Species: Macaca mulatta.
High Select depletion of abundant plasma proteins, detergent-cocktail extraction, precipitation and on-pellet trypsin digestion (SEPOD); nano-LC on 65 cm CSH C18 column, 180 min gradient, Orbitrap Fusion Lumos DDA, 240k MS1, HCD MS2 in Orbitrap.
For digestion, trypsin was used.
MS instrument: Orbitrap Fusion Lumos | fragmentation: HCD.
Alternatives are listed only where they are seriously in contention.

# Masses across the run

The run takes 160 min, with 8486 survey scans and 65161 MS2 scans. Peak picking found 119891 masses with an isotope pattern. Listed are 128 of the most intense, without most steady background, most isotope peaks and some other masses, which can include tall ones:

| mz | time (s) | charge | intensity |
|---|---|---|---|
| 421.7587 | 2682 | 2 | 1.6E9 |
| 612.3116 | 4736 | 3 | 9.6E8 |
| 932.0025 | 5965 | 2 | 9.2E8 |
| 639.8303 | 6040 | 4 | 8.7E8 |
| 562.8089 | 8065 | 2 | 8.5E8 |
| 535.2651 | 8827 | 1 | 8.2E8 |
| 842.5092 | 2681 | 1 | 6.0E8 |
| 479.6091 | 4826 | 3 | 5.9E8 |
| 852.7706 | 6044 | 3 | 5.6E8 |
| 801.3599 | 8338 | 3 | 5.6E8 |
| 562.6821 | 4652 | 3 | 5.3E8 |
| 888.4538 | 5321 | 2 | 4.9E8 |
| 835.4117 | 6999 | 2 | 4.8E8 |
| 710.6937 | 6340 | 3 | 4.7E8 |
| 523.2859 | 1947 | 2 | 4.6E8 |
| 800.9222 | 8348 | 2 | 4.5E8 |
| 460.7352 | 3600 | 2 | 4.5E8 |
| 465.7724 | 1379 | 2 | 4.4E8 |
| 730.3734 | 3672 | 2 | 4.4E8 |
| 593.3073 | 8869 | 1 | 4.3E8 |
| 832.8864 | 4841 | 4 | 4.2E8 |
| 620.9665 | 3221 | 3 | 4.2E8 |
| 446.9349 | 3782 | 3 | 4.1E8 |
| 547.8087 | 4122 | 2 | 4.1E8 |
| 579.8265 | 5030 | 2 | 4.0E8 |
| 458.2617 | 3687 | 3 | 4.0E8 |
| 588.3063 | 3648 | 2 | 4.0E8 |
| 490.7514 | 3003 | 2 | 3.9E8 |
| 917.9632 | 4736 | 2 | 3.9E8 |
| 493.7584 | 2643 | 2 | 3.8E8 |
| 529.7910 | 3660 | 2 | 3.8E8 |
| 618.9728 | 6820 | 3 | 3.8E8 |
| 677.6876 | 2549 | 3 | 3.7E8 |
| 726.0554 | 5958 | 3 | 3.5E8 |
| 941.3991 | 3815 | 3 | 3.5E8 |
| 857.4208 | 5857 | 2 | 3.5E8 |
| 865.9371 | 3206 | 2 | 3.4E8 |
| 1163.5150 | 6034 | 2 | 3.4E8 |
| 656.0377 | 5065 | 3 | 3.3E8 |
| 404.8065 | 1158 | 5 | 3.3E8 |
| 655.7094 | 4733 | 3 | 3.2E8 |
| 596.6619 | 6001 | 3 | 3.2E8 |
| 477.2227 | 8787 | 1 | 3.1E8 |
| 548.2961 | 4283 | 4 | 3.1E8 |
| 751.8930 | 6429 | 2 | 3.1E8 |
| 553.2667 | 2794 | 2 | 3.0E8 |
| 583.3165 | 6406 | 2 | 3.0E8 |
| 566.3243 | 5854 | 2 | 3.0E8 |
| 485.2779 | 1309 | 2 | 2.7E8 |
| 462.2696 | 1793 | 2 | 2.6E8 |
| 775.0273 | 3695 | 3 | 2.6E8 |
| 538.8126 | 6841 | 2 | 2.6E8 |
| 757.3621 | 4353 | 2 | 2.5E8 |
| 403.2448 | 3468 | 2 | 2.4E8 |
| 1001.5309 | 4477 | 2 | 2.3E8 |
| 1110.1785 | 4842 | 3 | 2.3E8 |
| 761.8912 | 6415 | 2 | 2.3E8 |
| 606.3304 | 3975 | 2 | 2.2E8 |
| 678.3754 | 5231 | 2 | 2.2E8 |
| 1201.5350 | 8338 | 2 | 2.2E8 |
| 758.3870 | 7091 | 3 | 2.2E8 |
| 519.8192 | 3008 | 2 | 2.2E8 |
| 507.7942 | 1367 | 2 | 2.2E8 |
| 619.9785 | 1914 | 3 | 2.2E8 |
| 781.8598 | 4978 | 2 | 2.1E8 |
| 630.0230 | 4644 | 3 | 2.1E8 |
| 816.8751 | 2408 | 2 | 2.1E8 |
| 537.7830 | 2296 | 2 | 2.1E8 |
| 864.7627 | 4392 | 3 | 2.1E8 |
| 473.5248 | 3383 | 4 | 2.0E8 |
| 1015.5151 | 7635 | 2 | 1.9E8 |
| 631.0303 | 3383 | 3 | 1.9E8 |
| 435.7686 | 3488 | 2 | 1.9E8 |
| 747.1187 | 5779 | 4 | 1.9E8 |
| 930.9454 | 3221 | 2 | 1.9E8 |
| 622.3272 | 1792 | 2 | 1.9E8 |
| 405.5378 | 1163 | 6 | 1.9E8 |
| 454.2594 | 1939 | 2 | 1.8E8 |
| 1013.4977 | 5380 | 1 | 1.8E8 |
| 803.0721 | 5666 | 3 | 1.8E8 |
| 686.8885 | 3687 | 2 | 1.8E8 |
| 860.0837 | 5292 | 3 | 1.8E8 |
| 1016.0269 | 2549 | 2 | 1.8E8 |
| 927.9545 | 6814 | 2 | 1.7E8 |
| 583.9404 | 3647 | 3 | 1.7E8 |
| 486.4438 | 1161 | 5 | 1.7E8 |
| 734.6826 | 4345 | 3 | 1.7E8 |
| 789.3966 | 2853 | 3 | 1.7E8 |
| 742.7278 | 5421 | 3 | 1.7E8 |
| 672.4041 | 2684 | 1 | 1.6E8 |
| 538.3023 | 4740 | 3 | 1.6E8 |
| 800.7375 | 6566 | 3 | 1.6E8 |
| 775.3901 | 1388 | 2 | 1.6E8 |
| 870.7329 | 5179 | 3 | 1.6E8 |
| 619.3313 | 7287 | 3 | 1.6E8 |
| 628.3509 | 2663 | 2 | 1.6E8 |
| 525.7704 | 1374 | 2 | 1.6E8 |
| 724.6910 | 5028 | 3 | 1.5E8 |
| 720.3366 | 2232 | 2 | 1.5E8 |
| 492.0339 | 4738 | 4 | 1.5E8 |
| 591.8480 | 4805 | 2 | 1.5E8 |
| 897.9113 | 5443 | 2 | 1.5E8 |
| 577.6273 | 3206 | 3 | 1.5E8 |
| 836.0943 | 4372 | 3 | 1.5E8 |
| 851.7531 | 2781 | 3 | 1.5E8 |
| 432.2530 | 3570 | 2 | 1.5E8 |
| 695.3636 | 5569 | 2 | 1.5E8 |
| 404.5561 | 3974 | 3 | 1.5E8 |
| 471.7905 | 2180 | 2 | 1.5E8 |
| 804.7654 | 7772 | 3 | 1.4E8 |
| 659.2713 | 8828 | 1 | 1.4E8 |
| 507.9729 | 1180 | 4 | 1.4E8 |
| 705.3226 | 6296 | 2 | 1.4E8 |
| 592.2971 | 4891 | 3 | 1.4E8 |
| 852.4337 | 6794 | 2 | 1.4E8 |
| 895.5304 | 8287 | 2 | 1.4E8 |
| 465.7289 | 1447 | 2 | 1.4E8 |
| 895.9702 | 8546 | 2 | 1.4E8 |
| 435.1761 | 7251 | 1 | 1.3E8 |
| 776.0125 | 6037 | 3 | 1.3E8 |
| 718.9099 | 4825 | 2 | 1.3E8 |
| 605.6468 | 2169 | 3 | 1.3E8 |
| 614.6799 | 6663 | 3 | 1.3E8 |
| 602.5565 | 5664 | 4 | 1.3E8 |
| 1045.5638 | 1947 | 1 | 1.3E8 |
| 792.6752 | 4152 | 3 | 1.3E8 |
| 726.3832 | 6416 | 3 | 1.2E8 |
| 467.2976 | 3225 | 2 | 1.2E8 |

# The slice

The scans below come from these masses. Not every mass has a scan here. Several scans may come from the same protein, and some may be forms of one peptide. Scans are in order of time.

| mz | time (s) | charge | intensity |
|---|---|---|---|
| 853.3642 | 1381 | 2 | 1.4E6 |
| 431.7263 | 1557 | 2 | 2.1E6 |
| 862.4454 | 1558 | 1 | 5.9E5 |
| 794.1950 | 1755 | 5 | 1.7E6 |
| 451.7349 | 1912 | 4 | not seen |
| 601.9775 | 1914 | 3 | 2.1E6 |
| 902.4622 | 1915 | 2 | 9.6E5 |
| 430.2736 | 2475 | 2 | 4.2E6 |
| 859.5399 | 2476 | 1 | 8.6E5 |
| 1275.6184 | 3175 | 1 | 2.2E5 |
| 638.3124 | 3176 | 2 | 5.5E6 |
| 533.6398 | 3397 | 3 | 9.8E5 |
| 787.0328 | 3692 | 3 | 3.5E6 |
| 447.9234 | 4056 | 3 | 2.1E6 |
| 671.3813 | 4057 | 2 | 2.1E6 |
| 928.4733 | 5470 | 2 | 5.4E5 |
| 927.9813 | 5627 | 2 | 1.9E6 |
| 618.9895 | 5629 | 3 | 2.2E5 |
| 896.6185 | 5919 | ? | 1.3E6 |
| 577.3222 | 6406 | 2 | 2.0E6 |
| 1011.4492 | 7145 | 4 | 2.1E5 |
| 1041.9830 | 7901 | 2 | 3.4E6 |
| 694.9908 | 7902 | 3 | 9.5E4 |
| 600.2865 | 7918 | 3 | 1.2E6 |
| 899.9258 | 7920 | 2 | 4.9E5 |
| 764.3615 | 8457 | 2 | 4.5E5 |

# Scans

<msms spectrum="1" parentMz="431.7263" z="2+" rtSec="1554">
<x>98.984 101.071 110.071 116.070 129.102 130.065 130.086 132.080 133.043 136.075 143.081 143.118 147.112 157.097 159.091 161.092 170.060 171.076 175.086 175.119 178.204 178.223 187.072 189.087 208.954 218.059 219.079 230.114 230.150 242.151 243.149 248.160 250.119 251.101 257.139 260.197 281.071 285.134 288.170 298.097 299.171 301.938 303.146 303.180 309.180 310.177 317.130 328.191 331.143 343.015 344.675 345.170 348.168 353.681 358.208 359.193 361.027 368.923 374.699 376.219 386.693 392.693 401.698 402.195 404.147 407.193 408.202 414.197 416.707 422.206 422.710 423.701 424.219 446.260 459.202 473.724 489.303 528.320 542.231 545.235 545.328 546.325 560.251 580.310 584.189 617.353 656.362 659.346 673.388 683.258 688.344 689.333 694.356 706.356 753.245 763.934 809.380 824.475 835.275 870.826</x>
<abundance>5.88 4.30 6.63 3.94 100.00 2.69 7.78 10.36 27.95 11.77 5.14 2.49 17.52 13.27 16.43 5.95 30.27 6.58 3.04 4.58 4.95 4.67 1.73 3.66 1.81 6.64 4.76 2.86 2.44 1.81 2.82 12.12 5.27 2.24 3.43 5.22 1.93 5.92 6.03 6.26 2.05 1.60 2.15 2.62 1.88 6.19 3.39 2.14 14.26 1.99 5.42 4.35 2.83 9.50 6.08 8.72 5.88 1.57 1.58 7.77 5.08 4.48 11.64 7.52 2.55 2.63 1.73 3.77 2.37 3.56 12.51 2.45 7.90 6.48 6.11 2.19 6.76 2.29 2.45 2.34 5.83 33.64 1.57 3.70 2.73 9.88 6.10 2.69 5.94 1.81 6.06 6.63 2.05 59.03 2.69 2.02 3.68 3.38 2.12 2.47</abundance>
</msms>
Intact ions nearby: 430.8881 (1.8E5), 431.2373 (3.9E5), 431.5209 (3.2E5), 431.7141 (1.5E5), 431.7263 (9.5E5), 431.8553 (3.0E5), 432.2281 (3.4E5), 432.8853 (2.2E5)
Matched peaks: 147.112 (y1 +K), 248.160 (y2 +T), 376.219 (y3 +Q), 489.303 (y4 +L), 546.325 (y5 +G), 706.356 (y6 +C(cam)), 353.681 (y6²⁺), 157.097 (b2 +GV), 317.130 (b3 +C(cam)), 130.086 (y1-NH3), 230.150 (y2-H2O), 358.208 (y3-H2O), 359.193 (y3-NH3), 688.344 (y6-H2O), 689.333 (y6-NH3), 344.675 (y6-H2O²⁺), 345.170 (y6-NH3²⁺), 129.102 (a2), 218.059 (internal-C(cam)G), 230.114 (internal-QT), 242.151 (internal-LQ), 299.171 (internal-GLQ), 331.143 (internal-C(cam)GL), 459.202 (internal-C(cam)GLQ), 101.071 (immonium Q), 133.043 (immonium C(cam))
Peptide: GVC(cam)GLQTK (0.99)
Further peaks fit a co-eluting peptide: WC(cam)HDNGVNYK, 3+, precursor 431.52. Ions: 310.177 (y2), 424.219 (y3), 580.310 (y5), 694.356 (y6), 809.380 (y7)

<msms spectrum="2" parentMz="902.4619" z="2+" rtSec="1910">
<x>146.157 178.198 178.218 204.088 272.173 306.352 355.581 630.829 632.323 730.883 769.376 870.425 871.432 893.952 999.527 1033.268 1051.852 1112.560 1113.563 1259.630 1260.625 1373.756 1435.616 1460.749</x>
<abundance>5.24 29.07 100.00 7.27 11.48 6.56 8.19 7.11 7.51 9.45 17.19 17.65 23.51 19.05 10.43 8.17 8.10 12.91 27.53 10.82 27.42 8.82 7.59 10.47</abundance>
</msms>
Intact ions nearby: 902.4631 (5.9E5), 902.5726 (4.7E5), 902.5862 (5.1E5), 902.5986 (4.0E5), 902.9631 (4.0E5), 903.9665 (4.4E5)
Matched peaks: 272.173 (y2 +PR), 632.323 (y5 +SLC(cam)), 769.376 (y6 +H), 870.425 (y7 +T), 1112.560 (y9 +NK), 1259.630 (b11), 893.952 (parent-NH3²⁺)
Peptide: SKESLFNKTHSLC(cam)PR (0.90)

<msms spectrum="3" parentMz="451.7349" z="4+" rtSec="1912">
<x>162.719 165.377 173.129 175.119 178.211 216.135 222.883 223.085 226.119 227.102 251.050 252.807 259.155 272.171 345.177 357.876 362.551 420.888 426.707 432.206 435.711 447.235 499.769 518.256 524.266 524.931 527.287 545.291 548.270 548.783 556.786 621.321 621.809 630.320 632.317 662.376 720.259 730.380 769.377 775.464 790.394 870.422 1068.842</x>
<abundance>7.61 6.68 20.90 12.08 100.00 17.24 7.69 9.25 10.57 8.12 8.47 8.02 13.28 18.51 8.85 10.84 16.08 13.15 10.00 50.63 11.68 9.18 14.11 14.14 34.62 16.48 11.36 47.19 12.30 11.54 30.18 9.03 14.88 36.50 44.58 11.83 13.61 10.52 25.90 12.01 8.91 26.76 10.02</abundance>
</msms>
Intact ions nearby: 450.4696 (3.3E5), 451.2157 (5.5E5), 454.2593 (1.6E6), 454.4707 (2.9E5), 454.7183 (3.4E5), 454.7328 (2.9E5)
The same neutral mass as scan 2, at another charge and at about the same time. Recurring here: scan 2's y2, y5, y6 and y7.
Matched peaks: 175.119 (y1 +R), 272.171 (y2 +P), 632.317 (y5 +SLC(cam)), 769.377 (y6 +H), 870.422 (y7 +T), 435.711 (y7²⁺), 499.769 (y8²⁺ +K), 556.786 (y9²⁺ +N), 730.380 (y12²⁺ +SLF), 216.135 (b2 +SK), 345.177 (b3 +E), 432.206 (b4 +S), 545.291 (b5 +L), 630.320 (b11²⁺), 426.707 (y7-H2O²⁺), 548.270 (y9-NH3²⁺), 527.287 (b5-H2O), 621.321 (b11-H2O²⁺), 621.809 (b11-NH3²⁺), 447.235 (parent-H2O⁴⁺)
Peptide: SKESLFNKTHSLC(cam)PR (0.99)

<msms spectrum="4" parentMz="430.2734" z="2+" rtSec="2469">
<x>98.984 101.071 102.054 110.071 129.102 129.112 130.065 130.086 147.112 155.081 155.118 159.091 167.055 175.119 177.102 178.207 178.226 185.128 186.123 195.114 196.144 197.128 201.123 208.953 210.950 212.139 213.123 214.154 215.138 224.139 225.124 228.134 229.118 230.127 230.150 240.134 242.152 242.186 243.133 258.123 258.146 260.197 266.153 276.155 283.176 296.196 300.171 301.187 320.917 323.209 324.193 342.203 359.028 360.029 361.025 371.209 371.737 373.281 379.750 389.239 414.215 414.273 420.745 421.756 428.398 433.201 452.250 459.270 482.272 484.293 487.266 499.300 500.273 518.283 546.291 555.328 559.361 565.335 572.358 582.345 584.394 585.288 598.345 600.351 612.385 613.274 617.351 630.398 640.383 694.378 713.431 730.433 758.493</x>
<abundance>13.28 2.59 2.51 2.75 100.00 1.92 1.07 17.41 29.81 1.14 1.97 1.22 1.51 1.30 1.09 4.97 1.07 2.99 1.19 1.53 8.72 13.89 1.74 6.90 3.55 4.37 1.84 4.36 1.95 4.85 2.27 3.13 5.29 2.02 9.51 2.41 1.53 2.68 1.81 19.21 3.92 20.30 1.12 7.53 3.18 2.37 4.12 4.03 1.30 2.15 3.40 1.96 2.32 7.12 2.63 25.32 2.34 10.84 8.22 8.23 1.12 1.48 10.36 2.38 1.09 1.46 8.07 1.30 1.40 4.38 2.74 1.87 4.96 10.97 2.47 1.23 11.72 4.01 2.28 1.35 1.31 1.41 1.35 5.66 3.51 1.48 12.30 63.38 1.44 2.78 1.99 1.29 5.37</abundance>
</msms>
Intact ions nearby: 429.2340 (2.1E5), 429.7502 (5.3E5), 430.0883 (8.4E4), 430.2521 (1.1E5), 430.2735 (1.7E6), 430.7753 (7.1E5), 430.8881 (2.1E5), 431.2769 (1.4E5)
Matched peaks: 147.112 (y1 +K), 260.197 (y2 +L), 373.281 (y3 +L), 559.361 (y4 +W), 630.398 (y5 +A), 758.493 (y6 +K), 379.750 (y6²⁺), 230.150 (b2 +TK), 301.187 (b3 +A), 487.266 (b4 +W), 600.351 (b5 +L), 713.431 (b6 +L), 129.102 (y1-H2O), 130.086 (y1-NH3), 242.186 (y2-H2O), 212.139 (b2-H2O), 213.123 (b2-NH3), 283.176 (b3-H2O), 582.345 (b5-H2O), 459.270 (a4), 572.358 (a5), 421.756 (parent-NH3²⁺), 371.209 (internal-AWL), 484.293 (internal-AWLL), 499.300 (internal-KAWL), 159.091 (immonium W)
Peptide: TKAWLLK (0.99)

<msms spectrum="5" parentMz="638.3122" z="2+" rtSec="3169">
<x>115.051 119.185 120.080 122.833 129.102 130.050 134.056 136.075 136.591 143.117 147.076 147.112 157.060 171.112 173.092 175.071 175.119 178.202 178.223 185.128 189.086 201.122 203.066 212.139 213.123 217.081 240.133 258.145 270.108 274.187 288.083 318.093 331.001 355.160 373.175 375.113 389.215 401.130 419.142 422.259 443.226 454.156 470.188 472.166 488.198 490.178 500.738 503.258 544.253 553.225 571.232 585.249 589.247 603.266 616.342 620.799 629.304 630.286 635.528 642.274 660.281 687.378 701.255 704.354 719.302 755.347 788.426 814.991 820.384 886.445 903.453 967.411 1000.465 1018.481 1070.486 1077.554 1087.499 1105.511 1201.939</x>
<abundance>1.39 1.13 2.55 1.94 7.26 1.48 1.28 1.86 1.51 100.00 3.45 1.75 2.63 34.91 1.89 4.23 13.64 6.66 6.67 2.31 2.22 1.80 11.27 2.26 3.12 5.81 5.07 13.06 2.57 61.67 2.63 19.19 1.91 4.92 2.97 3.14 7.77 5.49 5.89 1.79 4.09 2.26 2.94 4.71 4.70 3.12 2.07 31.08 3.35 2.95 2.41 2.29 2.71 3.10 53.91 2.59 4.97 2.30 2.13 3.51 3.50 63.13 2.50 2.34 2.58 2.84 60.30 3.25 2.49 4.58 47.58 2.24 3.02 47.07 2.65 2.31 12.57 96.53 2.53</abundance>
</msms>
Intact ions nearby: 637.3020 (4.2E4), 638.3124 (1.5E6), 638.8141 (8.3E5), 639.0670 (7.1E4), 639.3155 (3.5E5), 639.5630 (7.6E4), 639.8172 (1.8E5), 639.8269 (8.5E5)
Matched peaks: 175.119 (y1 +R), 274.187 (y2 +V), 389.215 (y3 +D), 503.258 (y4 +N), 616.342 (y5 +L), 687.378 (y6 +A), 788.426 (y7 +T), 903.453 (y8 +D), 1018.481 (y9 +D), 1105.511 (y10 +S), 171.112 (b2 +GL), 258.145 (b3 +S), 373.175 (b4 +D), 488.198 (b5 +D), 589.247 (b6 +T), 660.281 (b7 +A), 443.226 (y8-H2O²⁺), 1000.465 (y9-H2O), 500.738 (y9-H2O²⁺), 1087.499 (y10-H2O), 544.253 (y10-H2O²⁺), 240.133 (b3-H2O), 355.160 (b4-H2O), 470.188 (b5-H2O), 571.232 (b6-H2O), 642.274 (b7-H2O), 143.117 (a2), 629.304 (parent-H2O²⁺), 173.092 (internal-TA), 175.071 (internal-SD-CO), 185.128 (internal-AL), 189.086 (internal-DT-CO), 201.122 (internal-LS), 203.066 (internal-SD), 217.081 (internal-DT), 318.093 (internal-SDD), 419.142 (internal-SDDT)
Peptide: GLSDDTALNDVR (0.99)

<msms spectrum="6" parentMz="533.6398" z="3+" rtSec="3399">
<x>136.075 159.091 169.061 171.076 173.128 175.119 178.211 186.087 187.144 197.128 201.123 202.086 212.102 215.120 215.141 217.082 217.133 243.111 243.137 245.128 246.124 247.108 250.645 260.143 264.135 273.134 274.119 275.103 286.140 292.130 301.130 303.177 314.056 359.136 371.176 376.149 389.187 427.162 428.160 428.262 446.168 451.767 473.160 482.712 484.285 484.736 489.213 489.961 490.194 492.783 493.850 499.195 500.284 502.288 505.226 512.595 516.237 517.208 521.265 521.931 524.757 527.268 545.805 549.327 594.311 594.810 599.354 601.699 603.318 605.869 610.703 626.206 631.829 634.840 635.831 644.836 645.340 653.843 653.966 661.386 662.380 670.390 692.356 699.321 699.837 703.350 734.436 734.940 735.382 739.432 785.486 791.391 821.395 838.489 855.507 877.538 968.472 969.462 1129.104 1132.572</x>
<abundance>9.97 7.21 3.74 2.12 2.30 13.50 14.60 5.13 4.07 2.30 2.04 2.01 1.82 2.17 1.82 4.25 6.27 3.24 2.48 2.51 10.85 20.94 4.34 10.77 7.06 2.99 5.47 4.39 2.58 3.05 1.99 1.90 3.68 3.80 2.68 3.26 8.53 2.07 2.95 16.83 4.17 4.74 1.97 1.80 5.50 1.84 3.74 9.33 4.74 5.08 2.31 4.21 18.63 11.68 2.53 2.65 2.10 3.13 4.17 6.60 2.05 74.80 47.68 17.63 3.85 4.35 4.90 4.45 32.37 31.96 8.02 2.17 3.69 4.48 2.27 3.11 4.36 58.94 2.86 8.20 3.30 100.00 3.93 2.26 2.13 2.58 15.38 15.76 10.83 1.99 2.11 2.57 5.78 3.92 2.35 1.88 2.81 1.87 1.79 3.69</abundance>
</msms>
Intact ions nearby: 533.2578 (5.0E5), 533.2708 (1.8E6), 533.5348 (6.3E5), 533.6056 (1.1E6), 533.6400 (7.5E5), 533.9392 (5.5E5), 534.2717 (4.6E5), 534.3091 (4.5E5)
Matched peaks: 175.119 (y1 +R), 855.507 (y7), 428.262 (y7²⁺), 492.783 (y8²⁺ +E), 549.327 (y9²⁺ +L), 605.869 (y10²⁺ +L), 670.390 (y11²⁺ +E), 734.436 (y12²⁺ +K), 489.961 (y12³⁺), 260.143 (b2 +MK), 389.187 (b3 +E), 662.380 (b11²⁺), 838.489 (y7-NH3), 661.386 (y11-H2O²⁺), 371.176 (b3-H2O), 734.940 (y12²⁺ 13C)
Peptide: MKELLEPVLNRTR (0.99)

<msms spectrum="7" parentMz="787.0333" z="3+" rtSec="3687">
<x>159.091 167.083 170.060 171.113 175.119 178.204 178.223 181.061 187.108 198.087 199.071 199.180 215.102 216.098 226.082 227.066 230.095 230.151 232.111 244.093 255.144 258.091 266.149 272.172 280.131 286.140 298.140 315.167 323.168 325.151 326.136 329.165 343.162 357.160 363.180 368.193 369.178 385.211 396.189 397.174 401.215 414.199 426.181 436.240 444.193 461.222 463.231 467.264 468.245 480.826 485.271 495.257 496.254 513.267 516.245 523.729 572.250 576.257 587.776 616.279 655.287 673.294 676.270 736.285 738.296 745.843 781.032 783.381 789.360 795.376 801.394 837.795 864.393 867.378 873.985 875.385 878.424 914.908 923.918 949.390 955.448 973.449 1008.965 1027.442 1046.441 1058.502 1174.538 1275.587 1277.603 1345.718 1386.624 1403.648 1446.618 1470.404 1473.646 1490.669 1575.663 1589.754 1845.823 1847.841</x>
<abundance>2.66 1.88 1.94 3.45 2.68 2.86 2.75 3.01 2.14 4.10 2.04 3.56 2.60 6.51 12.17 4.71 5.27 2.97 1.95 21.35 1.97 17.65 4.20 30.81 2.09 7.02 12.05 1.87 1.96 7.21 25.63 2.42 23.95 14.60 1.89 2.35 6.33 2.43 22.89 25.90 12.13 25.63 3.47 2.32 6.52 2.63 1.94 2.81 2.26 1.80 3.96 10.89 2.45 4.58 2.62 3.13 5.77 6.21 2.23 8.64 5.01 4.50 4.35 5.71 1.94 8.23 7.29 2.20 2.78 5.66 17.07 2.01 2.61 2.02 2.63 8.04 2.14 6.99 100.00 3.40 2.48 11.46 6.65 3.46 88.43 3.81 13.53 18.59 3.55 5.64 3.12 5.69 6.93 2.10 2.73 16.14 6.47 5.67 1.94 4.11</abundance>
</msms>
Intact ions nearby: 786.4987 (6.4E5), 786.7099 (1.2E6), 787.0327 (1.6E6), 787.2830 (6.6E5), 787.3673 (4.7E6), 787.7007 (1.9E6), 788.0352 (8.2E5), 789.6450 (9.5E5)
Matched peaks: nothing assigned
Peptide: unknown

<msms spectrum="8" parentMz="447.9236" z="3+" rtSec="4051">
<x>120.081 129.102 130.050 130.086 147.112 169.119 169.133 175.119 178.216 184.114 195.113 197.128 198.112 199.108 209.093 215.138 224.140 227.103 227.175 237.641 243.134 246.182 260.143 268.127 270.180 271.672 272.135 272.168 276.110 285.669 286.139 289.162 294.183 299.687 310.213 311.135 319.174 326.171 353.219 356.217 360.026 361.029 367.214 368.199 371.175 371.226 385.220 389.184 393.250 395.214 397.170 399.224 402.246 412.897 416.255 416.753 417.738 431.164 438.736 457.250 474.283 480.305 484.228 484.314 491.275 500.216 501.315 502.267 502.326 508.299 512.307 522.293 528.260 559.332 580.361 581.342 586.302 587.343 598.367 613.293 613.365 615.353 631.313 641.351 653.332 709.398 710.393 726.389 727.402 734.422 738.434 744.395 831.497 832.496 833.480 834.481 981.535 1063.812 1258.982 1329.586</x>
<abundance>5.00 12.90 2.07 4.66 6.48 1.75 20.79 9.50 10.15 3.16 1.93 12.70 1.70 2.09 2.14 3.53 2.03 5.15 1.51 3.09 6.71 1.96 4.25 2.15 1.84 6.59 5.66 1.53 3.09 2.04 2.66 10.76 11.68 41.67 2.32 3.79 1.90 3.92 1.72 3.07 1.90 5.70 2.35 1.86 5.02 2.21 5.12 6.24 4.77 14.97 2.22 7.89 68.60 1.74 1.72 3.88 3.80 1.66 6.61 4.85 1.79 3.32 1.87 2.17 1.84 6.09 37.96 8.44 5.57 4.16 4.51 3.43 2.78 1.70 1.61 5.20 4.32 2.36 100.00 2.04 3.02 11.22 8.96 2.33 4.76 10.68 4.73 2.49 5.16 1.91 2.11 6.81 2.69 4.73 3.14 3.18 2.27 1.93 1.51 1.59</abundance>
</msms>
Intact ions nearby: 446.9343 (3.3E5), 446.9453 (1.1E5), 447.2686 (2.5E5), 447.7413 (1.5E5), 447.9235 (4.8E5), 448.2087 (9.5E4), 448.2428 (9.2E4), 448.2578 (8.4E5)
Relative to scan 6, the neutral mass is about 257.15 Da lighter. The peaks in common include that scan's b2, b3 and y1. Shifted by that mass, divided by the ion's charge: that scan's y7 to 598.367 (y5 here), y7²⁺ to 299.687 (y5²⁺ here).
Matched peaks: 175.119 (y1 +R), 289.162 (y2 +N), 402.246 (y3 +L), 501.315 (y4 +V), 598.367 (y5 +P), 299.687 (y5²⁺), 727.402 (y6 +E), 260.143 (b2 +MK), 389.184 (b3 +E), 502.267 (b4 +L), 615.353 (b5 +L), 744.395 (b6 +E), 272.135 (y2-NH3), 385.220 (y3-NH3), 581.342 (y5-NH3), 709.398 (y6-H2O), 371.175 (b3-H2O), 726.389 (b6-H2O), 169.133 (internal-PV-CO), 197.128 (internal-PV), 199.108 (internal-EP-CO), 209.093 (internal-EP-H2O), 215.138 (internal-EL-CO), 227.103 (internal-EP), 227.175 (internal-LL), 243.134 (internal-EL), 310.213 (internal-PVL), 326.171 (internal-EPV), 353.219 (internal-KEL-H2O), 356.217 (internal-ELL), 371.226 (internal-KEL), 484.314 (internal-KELL)
Peptide: MKELLEPVLNR (0.99)

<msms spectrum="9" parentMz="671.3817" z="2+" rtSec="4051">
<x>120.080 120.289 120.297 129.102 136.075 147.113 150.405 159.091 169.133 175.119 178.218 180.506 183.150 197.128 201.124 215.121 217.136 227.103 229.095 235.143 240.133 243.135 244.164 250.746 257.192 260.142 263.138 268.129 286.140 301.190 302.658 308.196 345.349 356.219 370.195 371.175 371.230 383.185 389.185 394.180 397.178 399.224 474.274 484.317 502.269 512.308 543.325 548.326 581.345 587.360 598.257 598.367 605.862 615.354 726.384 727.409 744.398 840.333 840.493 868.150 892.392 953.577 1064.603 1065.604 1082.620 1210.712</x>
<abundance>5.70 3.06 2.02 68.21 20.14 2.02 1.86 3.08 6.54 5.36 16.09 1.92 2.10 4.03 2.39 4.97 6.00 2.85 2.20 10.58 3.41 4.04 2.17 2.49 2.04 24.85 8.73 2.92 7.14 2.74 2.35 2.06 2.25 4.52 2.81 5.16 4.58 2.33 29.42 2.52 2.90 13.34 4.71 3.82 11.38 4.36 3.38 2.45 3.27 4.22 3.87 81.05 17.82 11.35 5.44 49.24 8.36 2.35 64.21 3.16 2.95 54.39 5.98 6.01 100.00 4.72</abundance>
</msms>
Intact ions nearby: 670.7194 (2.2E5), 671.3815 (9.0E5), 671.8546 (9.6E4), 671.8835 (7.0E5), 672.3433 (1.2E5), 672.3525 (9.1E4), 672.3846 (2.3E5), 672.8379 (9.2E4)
The same neutral mass as scan 8, in a different charge state and at about the same time. Shared peaks include that scan's b2, b3, b4, b5, b6, y1, y5 and y6.
Matched peaks: 175.119 (y1 +R), 598.367 (y5), 727.409 (y6 +E), 840.493 (y7 +L), 953.577 (y8 +L), 1082.620 (y9 +E), 1210.712 (y10 +K), 605.862 (y10²⁺), 260.142 (b2 +MK), 389.185 (b3 +E), 502.269 (b4 +L), 615.354 (b5 +L), 744.398 (b6 +E), 581.345 (y5-NH3), 1064.603 (y9-H2O), 371.175 (b3-H2O), 726.384 (b6-H2O), 474.274 (a4), 587.360 (a5), 169.133 (internal-PV-CO), 197.128 (internal-PV), 227.103 (internal-EP), 243.135 (internal-EL), 356.219 (internal-ELL), 371.230 (internal-KEL), 1065.604 (y9-H2O 13C)
Peptide: MKELLEPVLNR (0.99)

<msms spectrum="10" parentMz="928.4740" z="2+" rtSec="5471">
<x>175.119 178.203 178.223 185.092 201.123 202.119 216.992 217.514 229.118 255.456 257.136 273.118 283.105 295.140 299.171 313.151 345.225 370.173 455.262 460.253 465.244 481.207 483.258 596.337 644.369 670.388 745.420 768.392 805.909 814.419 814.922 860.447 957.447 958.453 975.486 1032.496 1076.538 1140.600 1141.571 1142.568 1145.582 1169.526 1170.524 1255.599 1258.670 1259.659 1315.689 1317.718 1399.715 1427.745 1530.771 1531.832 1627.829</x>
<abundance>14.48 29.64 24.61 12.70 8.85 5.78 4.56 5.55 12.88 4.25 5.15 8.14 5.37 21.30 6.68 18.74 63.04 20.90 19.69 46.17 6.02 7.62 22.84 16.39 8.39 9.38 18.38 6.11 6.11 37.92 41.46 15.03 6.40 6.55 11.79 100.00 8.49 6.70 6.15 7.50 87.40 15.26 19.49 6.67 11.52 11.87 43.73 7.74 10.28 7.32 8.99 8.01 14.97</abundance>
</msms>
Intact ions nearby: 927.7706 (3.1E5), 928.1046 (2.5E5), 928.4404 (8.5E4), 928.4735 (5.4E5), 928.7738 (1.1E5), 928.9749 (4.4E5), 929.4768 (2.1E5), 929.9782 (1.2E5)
Matched peaks: 175.119 (y1 +R), 345.225 (y3 +GI), 460.253 (y4 +N(deam)), 644.369 (y6 +AL), 745.420 (y7 +T), 860.447 (y8 +D), 975.486 (y9 +D), 1032.496 (y10 +G), 1145.582 (y11 +L), 1258.670 (y12 +I), 1315.689 (y13 +G), 1530.771 (y15 +SQ), 1627.829 (y16 +P), 814.419 (y16²⁺), 229.118 (b2 +VE), 958.453 (y9-NH3), 805.909 (y16-NH3²⁺), 201.123 (a2), 185.092 (internal-PS), 273.118 (internal-SQG), 295.140 (internal-PSQ-H2O), 299.171 (internal-QGI), 313.151 (internal-PSQ), 370.173 (internal-PSQG), 483.258 (internal-PSQGI), 596.337 (internal-PSQGIL), 814.922 (y16²⁺ 13C)
Peptide: VEPSQGILGDDTALN(deam)GIR (0.99)

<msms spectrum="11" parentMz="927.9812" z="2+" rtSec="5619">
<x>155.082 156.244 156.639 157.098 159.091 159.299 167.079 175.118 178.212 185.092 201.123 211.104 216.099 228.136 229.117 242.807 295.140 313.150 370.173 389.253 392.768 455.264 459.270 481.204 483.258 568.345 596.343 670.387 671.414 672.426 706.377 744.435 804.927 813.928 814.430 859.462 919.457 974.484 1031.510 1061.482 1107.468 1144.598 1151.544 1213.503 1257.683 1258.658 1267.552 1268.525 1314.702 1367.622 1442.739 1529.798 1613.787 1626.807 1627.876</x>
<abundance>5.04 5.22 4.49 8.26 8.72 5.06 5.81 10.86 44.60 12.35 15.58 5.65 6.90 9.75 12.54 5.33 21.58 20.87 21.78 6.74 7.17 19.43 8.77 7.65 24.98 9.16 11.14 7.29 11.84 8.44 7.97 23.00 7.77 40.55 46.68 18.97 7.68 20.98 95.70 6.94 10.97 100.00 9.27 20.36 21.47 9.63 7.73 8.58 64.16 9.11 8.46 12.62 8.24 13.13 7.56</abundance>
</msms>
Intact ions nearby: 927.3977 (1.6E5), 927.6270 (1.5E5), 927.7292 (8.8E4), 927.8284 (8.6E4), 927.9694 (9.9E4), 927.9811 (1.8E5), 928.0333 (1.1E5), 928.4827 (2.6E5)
Against scan 10, this peptide measures about 0.99 Da lighter. Recurring here: scan 10's b2 and y1. Moved by the same mass: scan 10's y4 to 459.270, y7 to 744.435, y8 to 859.462, y9 to 974.484, y10 to 1031.510.
Matched peaks: 175.118 (y1 +R), 459.270 (y4 +NGI), 744.435 (y7 +TAL), 859.462 (y8 +D), 974.484 (y9 +D), 1031.510 (y10 +G), 1144.598 (y11 +L), 1257.683 (y12 +I), 1314.702 (y13 +G), 1442.739 (y14 +Q), 1529.798 (y15 +S), 813.928 (y16²⁺ +P), 229.117 (b2 +VE), 804.927 (y16-H2O²⁺), 211.104 (b2-H2O), 201.123 (a2), 919.457 (parent-NH3²⁺), 157.098 (internal-PS-CO), 167.079 (internal-PS-H2O), 185.092 (internal-PS), 216.099 (internal-SQ), 228.136 (internal-LN), 295.140 (internal-PSQ-H2O), 313.150 (internal-PSQ), 370.173 (internal-PSQG), 483.258 (internal-PSQGI), 596.343 (internal-PSQGIL), 814.430 (y16²⁺ 13C)
Peptide: VEPSQGILGDDTALNGIR (0.99)

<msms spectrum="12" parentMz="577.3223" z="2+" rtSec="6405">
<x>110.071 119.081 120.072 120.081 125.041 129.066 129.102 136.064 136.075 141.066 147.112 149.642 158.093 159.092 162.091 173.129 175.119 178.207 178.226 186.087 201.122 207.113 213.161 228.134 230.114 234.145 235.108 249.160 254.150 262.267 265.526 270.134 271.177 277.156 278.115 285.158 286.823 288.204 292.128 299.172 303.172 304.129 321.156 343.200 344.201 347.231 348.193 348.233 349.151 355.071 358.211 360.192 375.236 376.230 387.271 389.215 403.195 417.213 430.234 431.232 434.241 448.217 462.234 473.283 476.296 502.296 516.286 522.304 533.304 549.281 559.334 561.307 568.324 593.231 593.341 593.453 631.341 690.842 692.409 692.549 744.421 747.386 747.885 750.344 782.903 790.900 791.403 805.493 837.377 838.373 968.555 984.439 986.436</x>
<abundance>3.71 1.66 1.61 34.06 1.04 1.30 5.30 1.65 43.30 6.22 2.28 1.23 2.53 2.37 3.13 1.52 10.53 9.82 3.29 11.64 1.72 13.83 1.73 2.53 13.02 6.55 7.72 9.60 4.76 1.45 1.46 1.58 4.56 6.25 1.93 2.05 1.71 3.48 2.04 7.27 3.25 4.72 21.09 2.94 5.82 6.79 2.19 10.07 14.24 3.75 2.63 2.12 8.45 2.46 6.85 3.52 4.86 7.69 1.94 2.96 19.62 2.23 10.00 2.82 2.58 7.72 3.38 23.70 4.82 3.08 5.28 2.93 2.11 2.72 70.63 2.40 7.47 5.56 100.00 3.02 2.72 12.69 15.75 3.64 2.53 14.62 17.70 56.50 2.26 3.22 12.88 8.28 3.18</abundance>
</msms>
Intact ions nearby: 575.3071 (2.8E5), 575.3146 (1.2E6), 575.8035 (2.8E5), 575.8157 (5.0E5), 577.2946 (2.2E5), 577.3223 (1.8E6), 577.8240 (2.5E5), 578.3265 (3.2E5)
Matched peaks: 175.119 (y1 +R), 288.204 (y2 +L), 375.236 (y3 +S), 522.304 (y4 +F), 593.341 (y5 +A), 692.409 (y6 +V), 805.493 (y7 +L), 968.555 (y8 +Y), 186.087 (b3 +GGA), 349.151 (b4 +Y), 462.234 (b5 +L), 561.307 (b6 +V), 271.177 (y2-NH3), 358.211 (y3-NH3), 158.093 (a3), 321.156 (a4), 434.241 (a5), 129.066 (internal-GA), 173.129 (internal-SL-CO), 201.122 (internal-SL), 213.161 (internal-LV), 249.160 (internal-YL-CO), 277.156 (internal-YL), 292.128 (internal-GAY), 120.081 (immonium F), 136.075 (immonium Y)
Peptide: GGAYLVAFSLR (0.99)
Further peaks fit a co-eluting peptide: FSLSRDYDLEDVLR, 3+, precursor 576.63. Ions: 235.108 (b2), 348.193 (b3), 387.271 (y3), 502.296 (y4), 631.341 (y5), 744.421 (y6), 984.439 (b8)

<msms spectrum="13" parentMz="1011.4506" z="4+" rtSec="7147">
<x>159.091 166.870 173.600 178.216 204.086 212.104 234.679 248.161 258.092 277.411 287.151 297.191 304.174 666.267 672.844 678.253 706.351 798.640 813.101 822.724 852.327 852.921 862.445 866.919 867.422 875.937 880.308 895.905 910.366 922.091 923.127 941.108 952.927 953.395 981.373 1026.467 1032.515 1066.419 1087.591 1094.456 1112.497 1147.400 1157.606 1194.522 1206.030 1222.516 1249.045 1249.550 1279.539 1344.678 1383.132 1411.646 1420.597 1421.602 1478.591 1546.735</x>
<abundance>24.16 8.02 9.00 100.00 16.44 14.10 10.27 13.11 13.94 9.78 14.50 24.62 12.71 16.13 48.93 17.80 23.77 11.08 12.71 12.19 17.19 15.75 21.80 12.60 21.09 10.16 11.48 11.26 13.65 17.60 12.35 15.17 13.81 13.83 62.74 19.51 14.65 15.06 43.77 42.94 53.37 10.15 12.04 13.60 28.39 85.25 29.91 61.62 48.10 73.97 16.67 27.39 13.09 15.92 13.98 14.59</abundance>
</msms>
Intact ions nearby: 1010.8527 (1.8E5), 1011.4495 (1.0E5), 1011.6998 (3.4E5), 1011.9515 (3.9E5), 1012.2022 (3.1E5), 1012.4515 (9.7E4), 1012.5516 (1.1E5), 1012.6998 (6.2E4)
Matched peaks: 248.161 (y2 +TK), 706.351 (y6), 862.445 (y8 +GV), 1087.591 (y10 +PK), 1344.678 (y12 +PC(cam)), 672.844 (y12²⁺), 1546.735 (y14 +SD), 866.919 (y15²⁺ +W), 952.927 (y17²⁺ +GD), 1026.467 (y18²⁺ +F), 1112.497 (y20²⁺ +GD), 922.091 (y25³⁺), 941.108 (y26³⁺ +G), 304.174 (b2 +FR), 666.267 (b5 +C(cam)SD), 852.327 (b7 +GE), 981.373 (b8 +E), 1094.456 (b9 +L), 1222.516 (b10 +Q), 1279.539 (b11 +G), 1249.045 (b22²⁺), 1478.591 (b26²⁺), 287.151 (b2-NH3), 1194.522 (a10), 212.104 (internal-GPG), 258.092 (internal-PC(cam)), 159.091 (immonium W), 867.422 (y15²⁺ 13C), 1249.550 (b22²⁺ 13C)
Peptide: FRC(cam)SDGEELQGPGLSWGDFGDWSDPC(cam)PKGVC(cam)GLQTK (0.90)

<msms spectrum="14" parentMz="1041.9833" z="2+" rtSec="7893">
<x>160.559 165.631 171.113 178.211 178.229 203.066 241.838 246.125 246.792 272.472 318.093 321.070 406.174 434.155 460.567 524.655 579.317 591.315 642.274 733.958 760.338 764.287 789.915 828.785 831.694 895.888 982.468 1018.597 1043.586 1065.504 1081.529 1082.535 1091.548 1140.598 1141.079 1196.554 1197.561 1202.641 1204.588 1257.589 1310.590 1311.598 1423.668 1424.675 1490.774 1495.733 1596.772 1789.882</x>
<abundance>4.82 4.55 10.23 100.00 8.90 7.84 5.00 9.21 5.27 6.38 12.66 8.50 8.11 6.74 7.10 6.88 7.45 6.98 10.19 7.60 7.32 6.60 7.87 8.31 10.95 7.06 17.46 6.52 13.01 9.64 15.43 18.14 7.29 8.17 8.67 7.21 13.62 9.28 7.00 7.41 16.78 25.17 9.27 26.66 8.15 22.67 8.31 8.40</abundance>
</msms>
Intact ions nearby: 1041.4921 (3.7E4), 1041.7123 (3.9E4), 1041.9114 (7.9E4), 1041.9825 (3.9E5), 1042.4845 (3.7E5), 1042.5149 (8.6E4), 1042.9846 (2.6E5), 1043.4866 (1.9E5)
Compared with scan 5, the neutral mass is about 807.34 Da heavier. Recurring here: scan 5's b2. Shifted by that mass: that scan's y1 to 982.468 (y7 here), y2 to 1081.529 (y8 here), y3 to 1196.554 (y9 here), y4 to 1310.590 (y10 here), y5 to 1423.668 (y11 here).
Matched peaks: 406.174 (y3 +C(cam)LN), 982.468 (y7), 1081.529 (y8 +V), 1196.554 (y9 +D), 1310.590 (y10 +N), 1423.668 (y11 +L), 171.113 (b2 +GL), 1257.589 (b12), 642.274 (b7-H2O), 1082.535 (y8 13C), 1311.598 (y10 13C)
Peptide: GLSDDTALNDVRLFC(cam)C(cam)LN (0.90)

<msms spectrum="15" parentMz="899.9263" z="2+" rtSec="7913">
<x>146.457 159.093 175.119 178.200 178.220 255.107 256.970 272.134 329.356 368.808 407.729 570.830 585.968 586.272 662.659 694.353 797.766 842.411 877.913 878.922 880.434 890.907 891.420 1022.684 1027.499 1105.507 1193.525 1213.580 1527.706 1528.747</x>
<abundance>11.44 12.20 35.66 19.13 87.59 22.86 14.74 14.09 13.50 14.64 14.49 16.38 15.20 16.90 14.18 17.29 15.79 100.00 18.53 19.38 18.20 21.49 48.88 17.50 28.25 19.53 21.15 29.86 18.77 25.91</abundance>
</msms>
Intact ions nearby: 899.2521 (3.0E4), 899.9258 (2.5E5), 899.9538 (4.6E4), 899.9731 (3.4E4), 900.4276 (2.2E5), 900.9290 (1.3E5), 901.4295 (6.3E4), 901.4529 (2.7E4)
Matched peaks: 175.119 (y1 +R), 694.353 (y6), 880.434 (y7 +W), 1027.499 (y8 +F), 1213.580 (y9 +W), 1527.706 (y11 +WQ), 842.411 (y12²⁺ +R), 272.134 (b2 +DR), 586.272 (b4 +WQ), 1105.507 (b7 +WFW), 255.107 (b2-NH3), 890.907 (parent-H2O²⁺), 891.420 (parent-NH3²⁺), 159.093 (immonium W)
Peptide: DRWQWFWSPSTFR (0.99)

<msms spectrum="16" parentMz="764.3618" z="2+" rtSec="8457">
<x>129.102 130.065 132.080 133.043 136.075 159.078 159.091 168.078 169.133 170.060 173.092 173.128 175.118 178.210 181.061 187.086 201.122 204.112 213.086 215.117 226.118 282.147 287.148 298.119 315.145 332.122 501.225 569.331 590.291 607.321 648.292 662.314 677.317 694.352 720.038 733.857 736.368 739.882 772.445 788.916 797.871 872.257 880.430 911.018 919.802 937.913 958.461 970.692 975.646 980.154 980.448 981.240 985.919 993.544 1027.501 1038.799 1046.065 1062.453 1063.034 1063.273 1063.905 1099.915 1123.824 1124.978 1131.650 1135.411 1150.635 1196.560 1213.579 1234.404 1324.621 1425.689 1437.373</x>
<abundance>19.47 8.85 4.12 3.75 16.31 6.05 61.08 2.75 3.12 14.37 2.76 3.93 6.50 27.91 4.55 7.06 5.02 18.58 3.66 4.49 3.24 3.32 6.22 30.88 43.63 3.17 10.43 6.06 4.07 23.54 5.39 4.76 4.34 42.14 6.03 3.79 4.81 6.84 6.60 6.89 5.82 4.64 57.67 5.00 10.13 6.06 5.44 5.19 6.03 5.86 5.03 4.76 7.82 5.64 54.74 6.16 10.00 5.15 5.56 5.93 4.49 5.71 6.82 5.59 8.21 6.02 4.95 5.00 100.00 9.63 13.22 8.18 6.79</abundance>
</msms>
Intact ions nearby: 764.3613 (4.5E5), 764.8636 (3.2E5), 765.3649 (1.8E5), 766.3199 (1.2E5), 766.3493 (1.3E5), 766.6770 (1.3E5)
Compared with scan 15, this peptide measures about 271.13 Da lighter. The peaks in common include that scan's y1, y6, y7, y8 and y9. Moved by the same mass: that scan's b4 to 315.145 (b2 here).
Matched peaks: 175.118 (y1 +R), 607.321 (y5), 694.352 (y6 +S), 880.430 (y7 +W), 1027.501 (y8 +F), 1213.579 (y9 +W), 315.145 (b2 +WQ), 501.225 (b3 +W), 648.292 (b4 +F), 590.291 (y5-NH3), 1196.560 (y9-NH3), 1324.621 (y10-NH3), 662.314 (y10-H2O²⁺), 298.119 (b2-NH3), 287.148 (a2), 159.091 (immonium W)
Peptide: WQWFWSPSTFR (0.99)

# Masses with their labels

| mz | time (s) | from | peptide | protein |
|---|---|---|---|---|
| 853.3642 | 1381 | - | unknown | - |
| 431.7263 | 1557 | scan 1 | GVC(cam)GLQTK | VMO1 |
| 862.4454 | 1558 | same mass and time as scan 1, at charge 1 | GVC(cam)GLQTK | VMO1 |
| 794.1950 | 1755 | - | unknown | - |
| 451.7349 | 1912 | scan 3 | SKESLFNKTHSLC(cam)PR | APOC4 |
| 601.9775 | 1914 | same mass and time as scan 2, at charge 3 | SKESLFNKTHSLC(cam)PR | APOC4 |
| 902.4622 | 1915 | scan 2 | SKESLFNKTHSLC(cam)PR | APOC4 |
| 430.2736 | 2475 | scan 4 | TKAWLLK | APOC4 |
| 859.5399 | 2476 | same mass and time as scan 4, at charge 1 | TKAWLLK | APOC4 |
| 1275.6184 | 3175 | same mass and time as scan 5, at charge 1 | GLSDDTALNDVR | VMO1 |
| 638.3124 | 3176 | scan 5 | GLSDDTALNDVR | VMO1 |
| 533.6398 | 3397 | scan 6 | MKELLEPVLNRTR | APOC4 |
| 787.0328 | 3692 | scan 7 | unknown | - |
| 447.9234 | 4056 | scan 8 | MKELLEPVLNR | APOC4 |
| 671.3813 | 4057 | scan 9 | MKELLEPVLNR | APOC4 |
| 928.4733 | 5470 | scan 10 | VEPSQGILGDDTALN(deam)GIR | VMO1 |
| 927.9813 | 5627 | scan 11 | VEPSQGILGDDTALNGIR | VMO1 |
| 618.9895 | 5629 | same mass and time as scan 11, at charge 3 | VEPSQGILGDDTALNGIR | VMO1 |
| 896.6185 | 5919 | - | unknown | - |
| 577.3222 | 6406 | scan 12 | GGAYLVAFSLR | VMO1 |
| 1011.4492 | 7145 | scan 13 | FRC(cam)SDGEELQGPGLSWGDFGDWSDPC(cam)PKGVC(cam)GLQTK | VMO1 |
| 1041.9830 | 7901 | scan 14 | GLSDDTALNDVRLFC(cam)C(cam)LN | VMO1 |
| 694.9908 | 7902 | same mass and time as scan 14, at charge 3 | GLSDDTALNDVRLFC(cam)C(cam)LN | VMO1 |
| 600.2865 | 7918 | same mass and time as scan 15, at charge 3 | DRWQWFWSPSTFR | APOC4 |
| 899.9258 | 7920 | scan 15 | DRWQWFWSPSTFR | APOC4 |
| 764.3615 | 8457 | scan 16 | WQWFWSPSTFR | APOC4 |

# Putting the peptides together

- Scans 1, 5, 10, 11, 12, 13 and 14: 6 peptides of Vitelline membrane outer layer protein 1 homolog (VMO1, F7HR94). These scans cover residues 66-83, 116-126, 144-179 and 185-202 of its 202 residues.
- Scans 2, 3, 4, 6, 8, 9, 15 and 16: 6 peptides of Apolipoprotein C-IV (APOC4, A0A5F8A7J9). These scans cover residues 54-79 and 97-118 of its 127 residues.